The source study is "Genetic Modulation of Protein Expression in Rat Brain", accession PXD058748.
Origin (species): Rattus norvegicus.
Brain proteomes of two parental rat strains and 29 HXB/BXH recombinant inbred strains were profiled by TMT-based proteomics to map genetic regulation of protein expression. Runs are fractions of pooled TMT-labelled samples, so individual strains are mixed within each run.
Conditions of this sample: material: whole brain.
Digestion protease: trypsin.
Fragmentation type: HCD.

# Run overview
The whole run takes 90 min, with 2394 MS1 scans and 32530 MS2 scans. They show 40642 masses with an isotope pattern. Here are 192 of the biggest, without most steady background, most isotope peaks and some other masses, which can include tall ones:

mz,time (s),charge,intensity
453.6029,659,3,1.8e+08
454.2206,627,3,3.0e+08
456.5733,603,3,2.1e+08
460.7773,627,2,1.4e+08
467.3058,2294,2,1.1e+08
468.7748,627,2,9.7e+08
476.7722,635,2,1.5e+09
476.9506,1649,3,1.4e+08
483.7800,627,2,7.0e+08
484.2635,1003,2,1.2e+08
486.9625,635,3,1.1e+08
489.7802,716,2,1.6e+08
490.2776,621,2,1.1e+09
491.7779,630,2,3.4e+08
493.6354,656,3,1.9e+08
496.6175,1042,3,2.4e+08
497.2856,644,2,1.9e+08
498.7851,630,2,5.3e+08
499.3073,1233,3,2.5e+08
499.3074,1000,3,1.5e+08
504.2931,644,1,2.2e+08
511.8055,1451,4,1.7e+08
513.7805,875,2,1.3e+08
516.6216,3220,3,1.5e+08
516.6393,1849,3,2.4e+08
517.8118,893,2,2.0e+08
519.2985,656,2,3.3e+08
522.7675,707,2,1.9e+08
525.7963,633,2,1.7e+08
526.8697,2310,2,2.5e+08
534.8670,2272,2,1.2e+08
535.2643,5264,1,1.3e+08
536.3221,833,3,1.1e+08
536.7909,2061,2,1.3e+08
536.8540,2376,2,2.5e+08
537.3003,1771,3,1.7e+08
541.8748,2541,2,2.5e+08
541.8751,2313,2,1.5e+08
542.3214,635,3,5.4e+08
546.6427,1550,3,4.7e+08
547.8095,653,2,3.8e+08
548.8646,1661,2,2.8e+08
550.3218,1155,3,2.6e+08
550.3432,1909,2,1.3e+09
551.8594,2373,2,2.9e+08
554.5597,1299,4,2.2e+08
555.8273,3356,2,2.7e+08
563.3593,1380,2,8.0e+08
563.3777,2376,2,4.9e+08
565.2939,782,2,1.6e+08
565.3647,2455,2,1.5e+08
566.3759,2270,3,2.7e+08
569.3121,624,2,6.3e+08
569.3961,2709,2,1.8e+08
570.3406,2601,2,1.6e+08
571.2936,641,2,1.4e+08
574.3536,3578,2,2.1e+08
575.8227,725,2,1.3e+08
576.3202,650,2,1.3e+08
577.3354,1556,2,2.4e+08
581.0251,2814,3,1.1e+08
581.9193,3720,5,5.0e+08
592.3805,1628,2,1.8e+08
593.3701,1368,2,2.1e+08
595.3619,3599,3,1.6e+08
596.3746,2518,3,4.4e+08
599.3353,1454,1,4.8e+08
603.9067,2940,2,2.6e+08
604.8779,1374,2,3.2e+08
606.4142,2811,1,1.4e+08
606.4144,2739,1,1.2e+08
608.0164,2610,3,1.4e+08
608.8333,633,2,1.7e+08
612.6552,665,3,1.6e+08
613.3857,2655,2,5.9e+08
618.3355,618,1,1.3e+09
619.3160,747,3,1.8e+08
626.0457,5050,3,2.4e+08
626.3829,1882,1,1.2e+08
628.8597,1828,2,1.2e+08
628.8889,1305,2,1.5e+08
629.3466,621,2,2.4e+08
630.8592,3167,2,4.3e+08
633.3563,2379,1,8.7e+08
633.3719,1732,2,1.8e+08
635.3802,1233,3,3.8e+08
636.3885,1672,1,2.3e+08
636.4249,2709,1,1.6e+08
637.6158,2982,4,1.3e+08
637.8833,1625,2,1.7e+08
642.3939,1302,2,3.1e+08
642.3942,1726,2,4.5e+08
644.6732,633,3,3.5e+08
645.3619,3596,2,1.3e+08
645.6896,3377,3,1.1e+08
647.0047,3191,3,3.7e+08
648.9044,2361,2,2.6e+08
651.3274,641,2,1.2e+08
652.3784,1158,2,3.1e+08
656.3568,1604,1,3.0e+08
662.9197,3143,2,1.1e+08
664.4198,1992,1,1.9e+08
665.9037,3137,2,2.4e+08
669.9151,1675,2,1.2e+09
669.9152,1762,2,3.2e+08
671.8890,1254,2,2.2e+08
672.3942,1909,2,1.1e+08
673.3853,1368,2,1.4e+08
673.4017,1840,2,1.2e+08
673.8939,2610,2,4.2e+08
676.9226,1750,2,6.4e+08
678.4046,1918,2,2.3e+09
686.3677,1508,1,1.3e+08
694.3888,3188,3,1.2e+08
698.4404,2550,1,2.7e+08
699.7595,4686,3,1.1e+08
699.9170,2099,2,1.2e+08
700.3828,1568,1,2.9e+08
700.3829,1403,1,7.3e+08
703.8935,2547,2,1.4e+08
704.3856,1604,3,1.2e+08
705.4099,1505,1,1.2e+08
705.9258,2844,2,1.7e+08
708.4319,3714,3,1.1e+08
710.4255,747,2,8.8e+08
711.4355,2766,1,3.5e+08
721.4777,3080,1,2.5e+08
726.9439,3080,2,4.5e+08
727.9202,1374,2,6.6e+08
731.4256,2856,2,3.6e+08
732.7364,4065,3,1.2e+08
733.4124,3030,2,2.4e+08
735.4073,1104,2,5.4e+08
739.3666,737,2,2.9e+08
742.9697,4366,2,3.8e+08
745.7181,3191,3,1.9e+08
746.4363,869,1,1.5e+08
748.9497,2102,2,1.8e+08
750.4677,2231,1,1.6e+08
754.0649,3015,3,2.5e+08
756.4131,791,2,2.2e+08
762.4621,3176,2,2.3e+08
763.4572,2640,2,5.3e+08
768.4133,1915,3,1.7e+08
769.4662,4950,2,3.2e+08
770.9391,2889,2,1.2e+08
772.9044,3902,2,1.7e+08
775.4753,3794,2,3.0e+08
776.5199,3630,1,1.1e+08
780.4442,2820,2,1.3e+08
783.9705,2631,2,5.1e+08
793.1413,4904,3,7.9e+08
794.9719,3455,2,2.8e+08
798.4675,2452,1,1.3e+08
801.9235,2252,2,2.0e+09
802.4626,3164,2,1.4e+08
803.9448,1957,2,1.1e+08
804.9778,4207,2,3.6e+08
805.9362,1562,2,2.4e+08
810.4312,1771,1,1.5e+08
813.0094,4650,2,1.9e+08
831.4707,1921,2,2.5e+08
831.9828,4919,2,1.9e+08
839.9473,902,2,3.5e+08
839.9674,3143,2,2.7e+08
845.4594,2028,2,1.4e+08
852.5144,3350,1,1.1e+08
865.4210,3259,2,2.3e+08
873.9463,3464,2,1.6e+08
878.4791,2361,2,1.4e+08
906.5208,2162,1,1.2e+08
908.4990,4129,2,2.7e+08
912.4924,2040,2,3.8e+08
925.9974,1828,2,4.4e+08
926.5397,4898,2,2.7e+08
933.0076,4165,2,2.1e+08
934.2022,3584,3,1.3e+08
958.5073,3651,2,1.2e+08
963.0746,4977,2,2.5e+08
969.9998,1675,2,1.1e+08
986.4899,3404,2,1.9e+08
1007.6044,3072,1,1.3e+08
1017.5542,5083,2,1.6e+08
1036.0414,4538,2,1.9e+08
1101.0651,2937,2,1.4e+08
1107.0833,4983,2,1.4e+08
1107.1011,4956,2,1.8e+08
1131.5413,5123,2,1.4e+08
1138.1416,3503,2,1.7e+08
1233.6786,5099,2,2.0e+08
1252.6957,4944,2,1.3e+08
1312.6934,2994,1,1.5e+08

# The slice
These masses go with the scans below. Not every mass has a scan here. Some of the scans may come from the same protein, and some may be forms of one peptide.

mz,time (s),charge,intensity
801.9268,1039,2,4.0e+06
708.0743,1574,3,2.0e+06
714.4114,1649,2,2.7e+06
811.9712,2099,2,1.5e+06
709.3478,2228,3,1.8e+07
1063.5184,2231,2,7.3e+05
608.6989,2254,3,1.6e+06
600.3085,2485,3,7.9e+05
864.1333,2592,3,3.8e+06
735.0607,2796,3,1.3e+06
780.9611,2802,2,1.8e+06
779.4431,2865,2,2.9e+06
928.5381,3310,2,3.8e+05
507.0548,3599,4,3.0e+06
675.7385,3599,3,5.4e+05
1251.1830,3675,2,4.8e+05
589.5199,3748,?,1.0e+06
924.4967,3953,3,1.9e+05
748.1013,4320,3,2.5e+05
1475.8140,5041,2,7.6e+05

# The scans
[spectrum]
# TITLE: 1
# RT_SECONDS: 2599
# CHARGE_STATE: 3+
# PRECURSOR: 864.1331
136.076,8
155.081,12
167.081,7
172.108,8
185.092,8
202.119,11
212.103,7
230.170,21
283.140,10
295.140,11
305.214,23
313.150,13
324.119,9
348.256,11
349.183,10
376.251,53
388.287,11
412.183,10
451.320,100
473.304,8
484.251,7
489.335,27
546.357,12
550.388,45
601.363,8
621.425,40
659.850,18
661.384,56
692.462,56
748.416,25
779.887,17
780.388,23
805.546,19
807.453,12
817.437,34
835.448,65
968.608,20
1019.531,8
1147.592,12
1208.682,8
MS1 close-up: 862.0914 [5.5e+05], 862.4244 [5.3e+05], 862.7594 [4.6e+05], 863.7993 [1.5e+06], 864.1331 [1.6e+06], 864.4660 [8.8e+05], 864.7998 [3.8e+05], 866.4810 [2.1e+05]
Interpretation: [TMTpro]-ALGDSSPSQAM[Oxidation]QEYIAAVK[TMTpro], probability 90%
From: Acyl-CoA-binding domain-containing protein 6 (Acbd6, Q5RJK8)
What each peak is: 136.08 Imm-Y | 167.08 SP-H2O internal | 185.09 SP internal | 295.14 PSQ-H2O internal | 305.21 intact tag | 313.15 PSQ internal | 348.26 a1 | 376.25 b1 | 451.32 y1 | 489.34 b2 | 546.36 b3 | 550.39 y2 | 621.43 y3 | 661.38 b4 | 692.46 y4 | 748.42 b5 | 805.55 y5 | 807.45 a6 | 817.44 b6-H2O | 835.45 b6 | 968.61 y6 | 1019.53 b8 | 1147.59 b9 | 1208.68 y8-NH3

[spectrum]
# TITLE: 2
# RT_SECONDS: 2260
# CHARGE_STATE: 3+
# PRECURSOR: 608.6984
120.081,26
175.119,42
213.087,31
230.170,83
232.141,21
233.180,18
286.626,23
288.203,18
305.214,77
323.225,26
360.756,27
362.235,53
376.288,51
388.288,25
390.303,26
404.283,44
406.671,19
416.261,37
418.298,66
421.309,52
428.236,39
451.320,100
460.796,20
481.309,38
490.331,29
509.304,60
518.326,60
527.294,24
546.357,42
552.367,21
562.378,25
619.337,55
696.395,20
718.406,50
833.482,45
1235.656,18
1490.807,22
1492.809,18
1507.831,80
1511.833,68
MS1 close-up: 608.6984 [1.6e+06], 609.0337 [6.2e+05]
Interpretation: [TMTpro]-LQQTEAELRK[TMTpro], probability 99%
From: Valine--tRNA ligase (Vars1, Q04462)
What each peak is: 305.21 intact tag | 360.76 y3²⁺ | 390.30 a1 | 418.30 b1 | 451.32 y1 | 460.80 y5²⁺ | 546.36 b2

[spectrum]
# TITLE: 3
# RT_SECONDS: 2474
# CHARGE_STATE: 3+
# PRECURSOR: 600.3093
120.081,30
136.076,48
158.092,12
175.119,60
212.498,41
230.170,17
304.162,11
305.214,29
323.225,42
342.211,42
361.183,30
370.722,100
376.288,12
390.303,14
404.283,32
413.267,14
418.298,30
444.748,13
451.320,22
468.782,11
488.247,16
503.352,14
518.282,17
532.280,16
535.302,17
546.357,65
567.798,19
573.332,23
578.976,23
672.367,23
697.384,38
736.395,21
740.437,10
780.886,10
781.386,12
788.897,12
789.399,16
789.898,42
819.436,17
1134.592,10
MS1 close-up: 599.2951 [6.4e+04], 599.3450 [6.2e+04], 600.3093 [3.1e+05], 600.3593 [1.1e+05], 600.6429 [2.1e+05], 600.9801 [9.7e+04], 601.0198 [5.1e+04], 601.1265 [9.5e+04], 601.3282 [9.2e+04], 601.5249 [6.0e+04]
Interpretation: [TMTpro]-REYYFAITM[Oxidation]ER, probability 90%
From: Succinate--CoA ligase [ADP-forming] subunit beta, mitochondrial (Sucla2, A0A8I6A1U8)
What each peak is: 120.08 Imm-F | 136.08 Imm-Y | 158.09 y1-NH3 | 175.12 y1 | 304.16 y2 | 305.21 intact tag | 488.25 y4-CH4SO | 532.28 b5²⁺ | 567.80 b6²⁺ | 573.33 b2-NH3 | 578.98 p-CH4SO³⁺ | 672.37 y6-CH4SO | 736.40 b3-NH3 | 819.44 y7-CH4SO | 1134.59 b6

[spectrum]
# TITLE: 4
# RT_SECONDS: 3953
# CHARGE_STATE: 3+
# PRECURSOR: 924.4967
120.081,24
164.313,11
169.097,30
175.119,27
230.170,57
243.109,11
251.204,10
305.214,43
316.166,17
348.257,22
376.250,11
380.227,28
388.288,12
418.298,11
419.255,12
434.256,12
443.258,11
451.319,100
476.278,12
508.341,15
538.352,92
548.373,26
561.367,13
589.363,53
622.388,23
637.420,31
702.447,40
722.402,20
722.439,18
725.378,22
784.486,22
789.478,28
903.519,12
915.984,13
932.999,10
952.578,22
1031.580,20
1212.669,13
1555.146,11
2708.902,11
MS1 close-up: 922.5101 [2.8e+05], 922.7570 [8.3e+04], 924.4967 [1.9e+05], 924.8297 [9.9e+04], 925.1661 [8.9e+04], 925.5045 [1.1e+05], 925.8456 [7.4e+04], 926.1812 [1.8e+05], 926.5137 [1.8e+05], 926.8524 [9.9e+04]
Interpretation: [TMTpro]-NGLLSNQLQSSEDEPAFVSK[TMTpro], probability 99%
From: A-type voltage-gated potassium channel KCND2 (Kcnd2, Q63881)
What each peak is: 120.08 Imm-F | 169.10 PA internal | 243.11 NQ internal | 305.21 intact tag | 316.17 PAF internal | 419.26 b1 | 451.32 y1 | 476.28 b2 | 538.35 y2 | 561.37 a3 | 589.36 b3 | 637.42 y3 | 702.45 b4 | 784.49 y4 | 789.48 b5 | 903.52 b6 | 952.58 y6 | 1031.58 b7

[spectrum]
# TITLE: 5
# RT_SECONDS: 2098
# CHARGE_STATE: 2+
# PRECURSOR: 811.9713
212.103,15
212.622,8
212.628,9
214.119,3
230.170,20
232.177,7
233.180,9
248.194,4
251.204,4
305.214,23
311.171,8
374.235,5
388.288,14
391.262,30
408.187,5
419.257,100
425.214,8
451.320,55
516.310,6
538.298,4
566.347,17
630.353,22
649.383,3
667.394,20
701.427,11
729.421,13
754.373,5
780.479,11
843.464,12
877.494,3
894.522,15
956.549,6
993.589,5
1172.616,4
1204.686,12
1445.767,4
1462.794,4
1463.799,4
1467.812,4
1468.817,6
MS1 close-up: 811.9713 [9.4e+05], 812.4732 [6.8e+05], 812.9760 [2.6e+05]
Interpretation: [TMTpro]-NPNVNLTDK[TMTpro], probability 99%
From: Kinase D-interacting substrate of 220 kDa (Kidins220, Q9EQG6)
What each peak is: 212.10 PN internal | 214.12 NV internal | 305.21 intact tag | 311.17 PNV internal | 391.26 a1 | 419.26 b1 | 425.21 PNVN internal | 451.32 y1 | 516.31 b2 | 538.30 PNVNL internal | 566.35 y2 | 630.35 b3 | 649.38 y3-H2O | 667.39 y3 | 701.43 a4 | 729.42 b4 | 780.48 y4 | 843.46 b5 | 877.49 y5-NH3 | 894.52 y5 | 956.55 b6 | 993.59 y6 | 1172.62 b8 | 1204.69 y8

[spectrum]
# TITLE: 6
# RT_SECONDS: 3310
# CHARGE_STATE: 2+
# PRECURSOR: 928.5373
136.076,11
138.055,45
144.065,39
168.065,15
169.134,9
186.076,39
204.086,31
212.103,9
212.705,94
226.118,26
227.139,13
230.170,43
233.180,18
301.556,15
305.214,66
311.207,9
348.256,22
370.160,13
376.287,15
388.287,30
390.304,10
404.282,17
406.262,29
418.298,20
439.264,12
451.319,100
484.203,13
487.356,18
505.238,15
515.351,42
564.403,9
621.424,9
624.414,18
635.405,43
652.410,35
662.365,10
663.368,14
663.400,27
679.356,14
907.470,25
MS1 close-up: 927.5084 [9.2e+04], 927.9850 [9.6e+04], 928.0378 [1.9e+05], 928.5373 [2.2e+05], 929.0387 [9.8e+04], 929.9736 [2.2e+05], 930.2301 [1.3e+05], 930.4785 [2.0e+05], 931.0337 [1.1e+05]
Interpretation: [TMTpro]-TSGELDITNGLK[TMTpro], probability 99%
From: Ubiquitin carboxyl-terminal hydrolase 16 (Usp16, Q2KJ09)
What each peak is: 305.21 intact tag | 406.26 b1 | 451.32 y1 | 564.40 y2 | 621.42 y3 | 679.36 b4 | 907.47 b6

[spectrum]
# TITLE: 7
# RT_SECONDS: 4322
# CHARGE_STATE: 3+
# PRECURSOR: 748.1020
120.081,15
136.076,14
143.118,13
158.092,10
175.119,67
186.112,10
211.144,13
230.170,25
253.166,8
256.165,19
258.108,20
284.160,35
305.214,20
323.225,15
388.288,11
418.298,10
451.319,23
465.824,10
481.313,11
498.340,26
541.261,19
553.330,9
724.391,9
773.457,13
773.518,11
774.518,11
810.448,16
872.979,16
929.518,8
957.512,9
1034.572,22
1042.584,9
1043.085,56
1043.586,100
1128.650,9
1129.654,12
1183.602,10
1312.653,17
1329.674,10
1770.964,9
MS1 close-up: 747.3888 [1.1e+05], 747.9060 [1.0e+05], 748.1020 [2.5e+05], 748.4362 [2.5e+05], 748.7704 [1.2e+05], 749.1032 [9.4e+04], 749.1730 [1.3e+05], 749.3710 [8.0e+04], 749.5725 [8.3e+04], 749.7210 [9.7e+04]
Interpretation: [Acetyl]-AGLQELRFPEEK[TMTpro]PLLR, probability 99%
From: Isoform 2 of Protein NDRG4 (Ndrg4, Q9Z2L9-2) (or a close relative)
What each peak is: 120.08 Imm-F | 158.09 y1-NH3 | 175.12 y1 | 211.14 PL internal | 256.17 a3 | 258.11 QE internal | 284.16 b3 | 305.21 intact tag | 465.82 y5²⁺ | 481.31 y4-NH3 | 498.34 y4 | 541.26 b5 | 810.45 b7 | 872.98 b12²⁺ | 929.52 a8 | 957.51 b8 | 1183.60 b10 | 1312.65 b11

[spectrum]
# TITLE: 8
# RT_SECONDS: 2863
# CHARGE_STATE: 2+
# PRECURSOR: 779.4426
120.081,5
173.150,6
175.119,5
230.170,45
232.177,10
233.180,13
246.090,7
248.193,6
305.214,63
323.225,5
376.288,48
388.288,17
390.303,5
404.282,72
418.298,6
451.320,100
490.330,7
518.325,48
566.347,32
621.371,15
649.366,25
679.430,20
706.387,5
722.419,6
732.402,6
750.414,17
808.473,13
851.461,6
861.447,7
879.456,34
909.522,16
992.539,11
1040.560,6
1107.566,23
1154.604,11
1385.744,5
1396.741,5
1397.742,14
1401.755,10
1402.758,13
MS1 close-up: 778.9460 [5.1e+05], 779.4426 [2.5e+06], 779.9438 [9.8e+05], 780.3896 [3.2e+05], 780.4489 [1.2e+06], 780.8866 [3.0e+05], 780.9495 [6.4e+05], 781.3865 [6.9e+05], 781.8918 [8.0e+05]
Interpretation: [TMTpro]-VNMTELDK[TMTpro], probability 99%
From: Disheveled-associated activator of morphogenesis 1 (Daam1, A0A8I6GM04)
What each peak is: 246.09 NM internal | 305.21 intact tag | 376.29 a1 | 404.28 b1 | 451.32 y1 | 490.33 a2 | 518.33 b2 | 566.35 y2 | 621.37 a3 | 649.37 b3 | 679.43 y3 | 722.42 a4 | 732.40 b4-H2O | 750.41 b4 | 808.47 y4 | 851.46 a5 | 861.45 b5-H2O | 879.46 b5 | 909.52 y5 | 992.54 b6 | 1040.56 y6 | 1107.57 b7 | 1154.60 y7

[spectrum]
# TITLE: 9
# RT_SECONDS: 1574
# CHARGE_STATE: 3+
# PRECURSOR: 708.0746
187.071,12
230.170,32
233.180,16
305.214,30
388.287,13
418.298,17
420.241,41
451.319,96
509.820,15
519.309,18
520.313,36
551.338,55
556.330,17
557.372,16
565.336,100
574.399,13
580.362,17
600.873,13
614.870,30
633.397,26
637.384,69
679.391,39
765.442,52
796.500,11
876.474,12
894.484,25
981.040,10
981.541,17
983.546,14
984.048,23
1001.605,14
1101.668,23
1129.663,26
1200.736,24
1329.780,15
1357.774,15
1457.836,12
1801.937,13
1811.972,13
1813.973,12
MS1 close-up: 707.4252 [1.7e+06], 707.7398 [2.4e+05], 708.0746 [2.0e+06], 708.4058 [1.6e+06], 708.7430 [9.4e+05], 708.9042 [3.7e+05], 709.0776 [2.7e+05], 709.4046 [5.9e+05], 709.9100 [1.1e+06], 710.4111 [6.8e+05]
Interpretation: [TMTpro]-LRPAATSQVEGAGEK[TMTpro], probability 99%
From: Zinc finger protein 512 (Zfp512, A0A8I6A0X6)
What each peak is: 187.07 EG internal | 305.21 intact tag | 418.30 b1 | 451.32 y1 | 556.33 b8-H2O²⁺ | 557.37 b2-NH3 | 565.34 b8²⁺ | 574.40 b2 | 580.36 y2 | 614.87 b9²⁺ | 637.38 y3 | 679.39 b10²⁺ | 765.44 y5 | 796.50 b5-NH3 | 876.47 y6-H2O | 894.48 y6 | 1001.61 b7 | 1101.67 a8 | 1129.66 b8 | 1329.78 a10 | 1357.77 b10

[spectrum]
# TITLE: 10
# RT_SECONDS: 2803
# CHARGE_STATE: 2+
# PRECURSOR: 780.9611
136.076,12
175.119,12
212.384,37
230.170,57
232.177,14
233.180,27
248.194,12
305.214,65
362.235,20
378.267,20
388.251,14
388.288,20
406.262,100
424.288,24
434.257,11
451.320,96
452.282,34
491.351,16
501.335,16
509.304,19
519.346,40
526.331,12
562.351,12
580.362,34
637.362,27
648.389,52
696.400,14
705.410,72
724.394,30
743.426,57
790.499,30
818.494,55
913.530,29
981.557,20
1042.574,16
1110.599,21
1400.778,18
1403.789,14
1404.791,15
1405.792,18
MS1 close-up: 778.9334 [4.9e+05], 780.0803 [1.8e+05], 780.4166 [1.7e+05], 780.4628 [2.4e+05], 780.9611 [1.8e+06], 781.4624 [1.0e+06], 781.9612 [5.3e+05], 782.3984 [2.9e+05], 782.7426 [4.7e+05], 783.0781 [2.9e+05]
Interpretation: [TMTpro]-TIEGIYEK[TMTpro], probability 99%
From: Gamma-tubulin complex component (Tubgcp5, A6KD27)
What each peak is: 136.08 Imm-Y | 305.21 intact tag | 378.27 a1 | 406.26 b1 | 451.32 y1 | 491.35 a2 | 501.34 b2-H2O | 519.35 b2 | 562.35 y2-H2O | 580.36 y2 | 648.39 b3 | 705.41 b4 | 743.43 y3 | 790.50 a5 | 818.49 b5 | 913.53 y5 | 981.56 b6 | 1042.57 y6 | 1110.60 b7

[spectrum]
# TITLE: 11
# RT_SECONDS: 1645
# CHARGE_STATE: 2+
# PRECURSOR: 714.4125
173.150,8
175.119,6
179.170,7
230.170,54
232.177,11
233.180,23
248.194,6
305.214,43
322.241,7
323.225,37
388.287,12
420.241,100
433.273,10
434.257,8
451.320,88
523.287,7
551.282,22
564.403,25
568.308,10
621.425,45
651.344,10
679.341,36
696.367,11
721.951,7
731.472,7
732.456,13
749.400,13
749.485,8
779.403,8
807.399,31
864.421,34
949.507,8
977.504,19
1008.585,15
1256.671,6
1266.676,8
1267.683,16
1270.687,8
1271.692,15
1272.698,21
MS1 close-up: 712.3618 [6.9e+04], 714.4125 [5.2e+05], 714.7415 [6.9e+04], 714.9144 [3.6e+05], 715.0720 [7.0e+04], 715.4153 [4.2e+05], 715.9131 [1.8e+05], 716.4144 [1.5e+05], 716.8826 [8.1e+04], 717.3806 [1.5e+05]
Interpretation: [TMTpro]-DMQQGLK[TMTpro], probability 99%
From: Transmembrane and coiled-coil domain family 2 (Tmcc2, D3ZE26)
What each peak is: 305.21 intact tag | 420.24 b1 | 451.32 y1 | 523.29 a2 | 551.28 b2 | 564.40 y2 | 621.43 y3 | 651.34 a3 | 679.34 b3 | 731.47 y4-H2O | 732.46 y4-NH3 | 749.49 y4 | 779.40 a4 | 807.40 b4 | 864.42 b5 | 949.51 a6 | 977.50 b6 | 1008.59 y6

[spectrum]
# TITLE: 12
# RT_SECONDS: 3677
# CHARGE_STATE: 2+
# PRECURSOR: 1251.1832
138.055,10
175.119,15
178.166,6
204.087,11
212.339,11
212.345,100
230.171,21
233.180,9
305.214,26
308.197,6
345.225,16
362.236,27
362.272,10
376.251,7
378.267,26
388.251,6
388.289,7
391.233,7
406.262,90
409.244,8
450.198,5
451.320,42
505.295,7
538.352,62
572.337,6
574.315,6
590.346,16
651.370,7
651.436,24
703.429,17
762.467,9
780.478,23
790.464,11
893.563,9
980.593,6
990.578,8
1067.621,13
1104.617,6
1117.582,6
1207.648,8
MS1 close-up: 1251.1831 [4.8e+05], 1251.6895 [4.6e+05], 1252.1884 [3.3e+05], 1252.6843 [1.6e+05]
Interpretation: [TMTpro]-TPSLSSLNSQDSSIEISK[TMTpro], probability 99%
From: Kinase D-interacting substrate of 220 kDa (Kidins220, Q9EQG6)
What each peak is: 305.21 intact tag | 378.27 a1 | 406.26 b1 | 451.32 y1 | 538.35 y2 | 572.34 b3-H2O | 590.35 b3 | 651.44 y3 | 703.43 b4 | 762.47 y4-H2O | 780.48 y4 | 790.46 b5 | 893.56 y5 | 980.59 y6 | 990.58 b7 | 1067.62 y7 | 1104.62 b8

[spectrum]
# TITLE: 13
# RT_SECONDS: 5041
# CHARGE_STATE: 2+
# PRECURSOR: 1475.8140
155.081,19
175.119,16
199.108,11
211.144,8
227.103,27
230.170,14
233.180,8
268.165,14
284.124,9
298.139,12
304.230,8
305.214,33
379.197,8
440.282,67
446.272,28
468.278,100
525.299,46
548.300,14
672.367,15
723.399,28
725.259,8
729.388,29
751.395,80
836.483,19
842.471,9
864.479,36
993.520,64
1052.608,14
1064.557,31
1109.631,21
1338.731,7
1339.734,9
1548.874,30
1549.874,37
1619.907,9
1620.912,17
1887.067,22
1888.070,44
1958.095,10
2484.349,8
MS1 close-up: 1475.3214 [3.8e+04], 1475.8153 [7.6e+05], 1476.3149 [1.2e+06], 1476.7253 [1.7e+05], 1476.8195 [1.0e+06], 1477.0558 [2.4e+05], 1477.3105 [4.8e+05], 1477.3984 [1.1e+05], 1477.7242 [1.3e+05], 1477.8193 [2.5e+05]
Interpretation: [TMTpro]-YGPEIEAPGLAPLTQGPLLGPEAVTR, probability 99%
From: Extracellular leucine-rich repeat and fibronectin type III domain containing 1 (Elfn1, D3ZZ44)
What each peak is: 155.08 GP internal | 175.12 y1 | 199.11 PE-CO internal | 211.14 PL internal | 227.10 PE internal | 268.17 PGL internal | 284.12 GPE internal | 298.14 EAP internal | 305.21 intact tag | 440.28 a1 | 446.27 y4 | 468.28 b1 | 525.30 b2 | 672.37 y6 | 723.40 a4 | 729.39 y7 | 751.40 b4 | 836.48 a5 | 842.47 y8 | 864.48 b5 | 993.52 b6 | 1052.61 y10 | 1064.56 b7 | 1109.63 y11 | 1338.73 y13 | 1339.73 y13 13C | 1548.87 y15 | 1549.87 y15 13C | 1619.91 y16 | 1620.91 y16 13C | 1887.07 y19 | 1888.07 y19 13C | 1958.10 y20

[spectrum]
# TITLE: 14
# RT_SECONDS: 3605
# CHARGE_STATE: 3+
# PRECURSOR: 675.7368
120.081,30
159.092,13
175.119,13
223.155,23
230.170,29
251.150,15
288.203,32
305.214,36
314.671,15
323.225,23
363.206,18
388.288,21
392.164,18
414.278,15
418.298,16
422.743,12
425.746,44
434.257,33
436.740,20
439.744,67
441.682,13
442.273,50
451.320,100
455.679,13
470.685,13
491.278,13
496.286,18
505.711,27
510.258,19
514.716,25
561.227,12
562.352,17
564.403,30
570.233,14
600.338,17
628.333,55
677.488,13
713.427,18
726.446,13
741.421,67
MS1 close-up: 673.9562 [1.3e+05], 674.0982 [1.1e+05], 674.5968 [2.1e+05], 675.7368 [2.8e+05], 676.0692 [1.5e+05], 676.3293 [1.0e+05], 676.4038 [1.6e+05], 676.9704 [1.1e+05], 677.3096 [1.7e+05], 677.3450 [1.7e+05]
Interpretation: [TMTpro]-EGHIHIVEELLK[TMTpro], probability 99%
From: Kinase D-interacting substrate of 220 kDa (Kidins220, Q9EQG6)
What each peak is: 223.16 HI-CO internal | 251.15 HI internal | 305.21 intact tag | 314.67 b3²⁺ | 434.26 b1 | 439.74 b5²⁺ | 451.32 y1 | 491.28 b2 | 496.29 b6²⁺ | 564.40 y2 | 600.34 a3 | 628.33 b3 | 677.49 y3 | 713.43 a4 | 741.42 b4

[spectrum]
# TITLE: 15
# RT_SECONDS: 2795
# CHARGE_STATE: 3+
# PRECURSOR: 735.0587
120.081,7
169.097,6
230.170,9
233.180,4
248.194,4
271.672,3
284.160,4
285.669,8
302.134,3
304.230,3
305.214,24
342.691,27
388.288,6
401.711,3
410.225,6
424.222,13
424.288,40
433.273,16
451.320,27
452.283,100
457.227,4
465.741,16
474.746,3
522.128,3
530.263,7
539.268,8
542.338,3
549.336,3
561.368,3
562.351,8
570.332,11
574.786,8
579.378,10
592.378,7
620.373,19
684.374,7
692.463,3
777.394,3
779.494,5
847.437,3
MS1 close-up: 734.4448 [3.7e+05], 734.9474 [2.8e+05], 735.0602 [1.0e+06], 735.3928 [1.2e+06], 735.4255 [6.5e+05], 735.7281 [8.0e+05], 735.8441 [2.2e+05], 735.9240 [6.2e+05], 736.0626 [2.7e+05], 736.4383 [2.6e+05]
Interpretation: [TMTpro]-QHNYTEAFESLQK[TMTpro], probability 99%
From: Muskelin (Mkln1, Q99PV3)
What each peak is: 120.08 Imm-F | 285.67 b2²⁺ | 302.13 TEA internal | 305.21 intact tag | 342.69 b3²⁺ | 424.22 b4²⁺ | 433.27 b1 | 451.32 y1 | 465.74 b5-H2O²⁺ | 474.75 b5²⁺ | 530.26 b6-H2O²⁺ | 539.27 b6²⁺ | 542.34 a2 | 561.37 y2-H2O | 562.35 y2-NH3 | 570.33 b2 | 574.79 b7²⁺ | 579.38 y2 | 684.37 b3 | 692.46 y3 | 779.49 y4 | 847.44 b4

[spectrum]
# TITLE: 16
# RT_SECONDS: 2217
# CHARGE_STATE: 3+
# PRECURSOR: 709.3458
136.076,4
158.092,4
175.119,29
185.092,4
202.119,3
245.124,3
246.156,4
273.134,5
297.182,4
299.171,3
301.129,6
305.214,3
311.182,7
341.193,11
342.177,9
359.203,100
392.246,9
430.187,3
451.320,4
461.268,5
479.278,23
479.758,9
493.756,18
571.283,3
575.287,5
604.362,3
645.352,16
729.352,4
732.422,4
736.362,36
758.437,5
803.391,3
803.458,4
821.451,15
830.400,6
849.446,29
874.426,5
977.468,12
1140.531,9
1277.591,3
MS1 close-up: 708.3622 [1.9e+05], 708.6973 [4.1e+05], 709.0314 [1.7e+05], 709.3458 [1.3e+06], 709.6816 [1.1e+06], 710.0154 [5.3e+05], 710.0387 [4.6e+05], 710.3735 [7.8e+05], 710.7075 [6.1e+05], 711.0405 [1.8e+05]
Interpretation: [TMTpro]-SSPC[Carbamidomethyl]IHYFTGTPDPSR, probability 99%
From: Secernin-1 (Scrn1, Q6AY84)
What each peak is: 136.08 Imm-Y | 158.09 y1-NH3 | 175.12 y1 | 185.09 SP internal | 245.12 y2-NH3 | 273.13 HY-CO internal | 301.13 HY internal | 305.21 intact tag | 341.19 y3-H2O | 342.18 y3-NH3 | 359.20 y3 | 392.25 b1 | 461.27 b2-H2O | 479.28 b2 | 493.76 b6²⁺ | 571.28 y5 | 575.29 b7²⁺ | 729.35 y7 | 736.36 b4 | 821.45 a5 | 830.40 y8 | 849.45 b5 | 977.47 y9 | 1140.53 y10 | 1277.59 y11
Apparently also in the isolation window: [TMTpro]-GIEQAVQSHAVAEEEAR/3 at m/z 710.04, with 246.16 y2 | 604.36 b3 | 732.42 b4 | 803.39 y7 | 803.46 b5 | 874.43 y8

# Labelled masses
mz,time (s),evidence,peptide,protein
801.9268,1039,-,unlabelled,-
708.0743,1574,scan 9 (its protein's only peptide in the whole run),[TMTpro]-LRPAATSQVEGAGEK[TMTpro],Zfp512 (rests on one peptide)
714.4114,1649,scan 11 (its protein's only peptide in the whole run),[TMTpro]-DMQQGLK[TMTpro],Tmcc2 (rests on one peptide)
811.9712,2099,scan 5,[TMTpro]-NPNVNLTDK[TMTpro],Kidins220
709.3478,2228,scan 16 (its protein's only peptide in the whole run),[TMTpro]-SSPC[Carbamidomethyl]IHYFTGTPDPSR,Scrn1 (rests on one peptide)
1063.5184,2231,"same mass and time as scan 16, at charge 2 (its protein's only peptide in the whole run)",[TMTpro]-SSPC[Carbamidomethyl]IHYFTGTPDPSR,Scrn1 (rests on one peptide)
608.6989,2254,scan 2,[TMTpro]-LQQTEAELRK[TMTpro],Vars1
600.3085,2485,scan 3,[TMTpro]-REYYFAITM[Oxidation]ER,Sucla2
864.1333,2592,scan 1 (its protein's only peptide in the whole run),[TMTpro]-ALGDSSPSQAM[Oxidation]QEYIAAVK[TMTpro],Acbd6 (rests on one peptide)
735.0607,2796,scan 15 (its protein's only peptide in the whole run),[TMTpro]-QHNYTEAFESLQK[TMTpro],Mkln1 (rests on one peptide)
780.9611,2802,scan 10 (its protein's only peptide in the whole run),[TMTpro]-TIEGIYEK[TMTpro],Tubgcp5 (rests on one peptide)
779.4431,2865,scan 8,[TMTpro]-VNMTELDK[TMTpro],Daam1
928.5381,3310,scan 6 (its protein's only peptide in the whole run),[TMTpro]-TSGELDITNGLK[TMTpro],Usp16 (rests on one peptide)
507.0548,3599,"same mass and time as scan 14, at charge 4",[TMTpro]-EGHIHIVEELLK[TMTpro],Kidins220
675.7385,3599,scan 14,[TMTpro]-EGHIHIVEELLK[TMTpro],Kidins220
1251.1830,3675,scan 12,[TMTpro]-TPSLSSLNSQDSSIEISK[TMTpro],Kidins220
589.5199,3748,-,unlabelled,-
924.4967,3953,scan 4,[TMTpro]-NGLLSNQLQSSEDEPAFVSK[TMTpro],Kcnd2
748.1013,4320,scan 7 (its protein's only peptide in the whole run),[Acetyl]-AGLQELRFPEEK[TMTpro]PLLR,Ndrg4 (or a close relative) (rests on one peptide)
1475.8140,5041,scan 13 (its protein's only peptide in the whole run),[TMTpro]-YGPEIEAPGLAPLTQGPLLGPEAVTR,Elfn1 (rests on one peptide)

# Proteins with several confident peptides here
- Scans 5, 12 and 14: 3 peptides of Kinase D-interacting substrate of 220 kDa (Kidins220, Q9EQG6). These scans cover residues 81-92, 226-234 and 1349-1366 of its 1762 residues.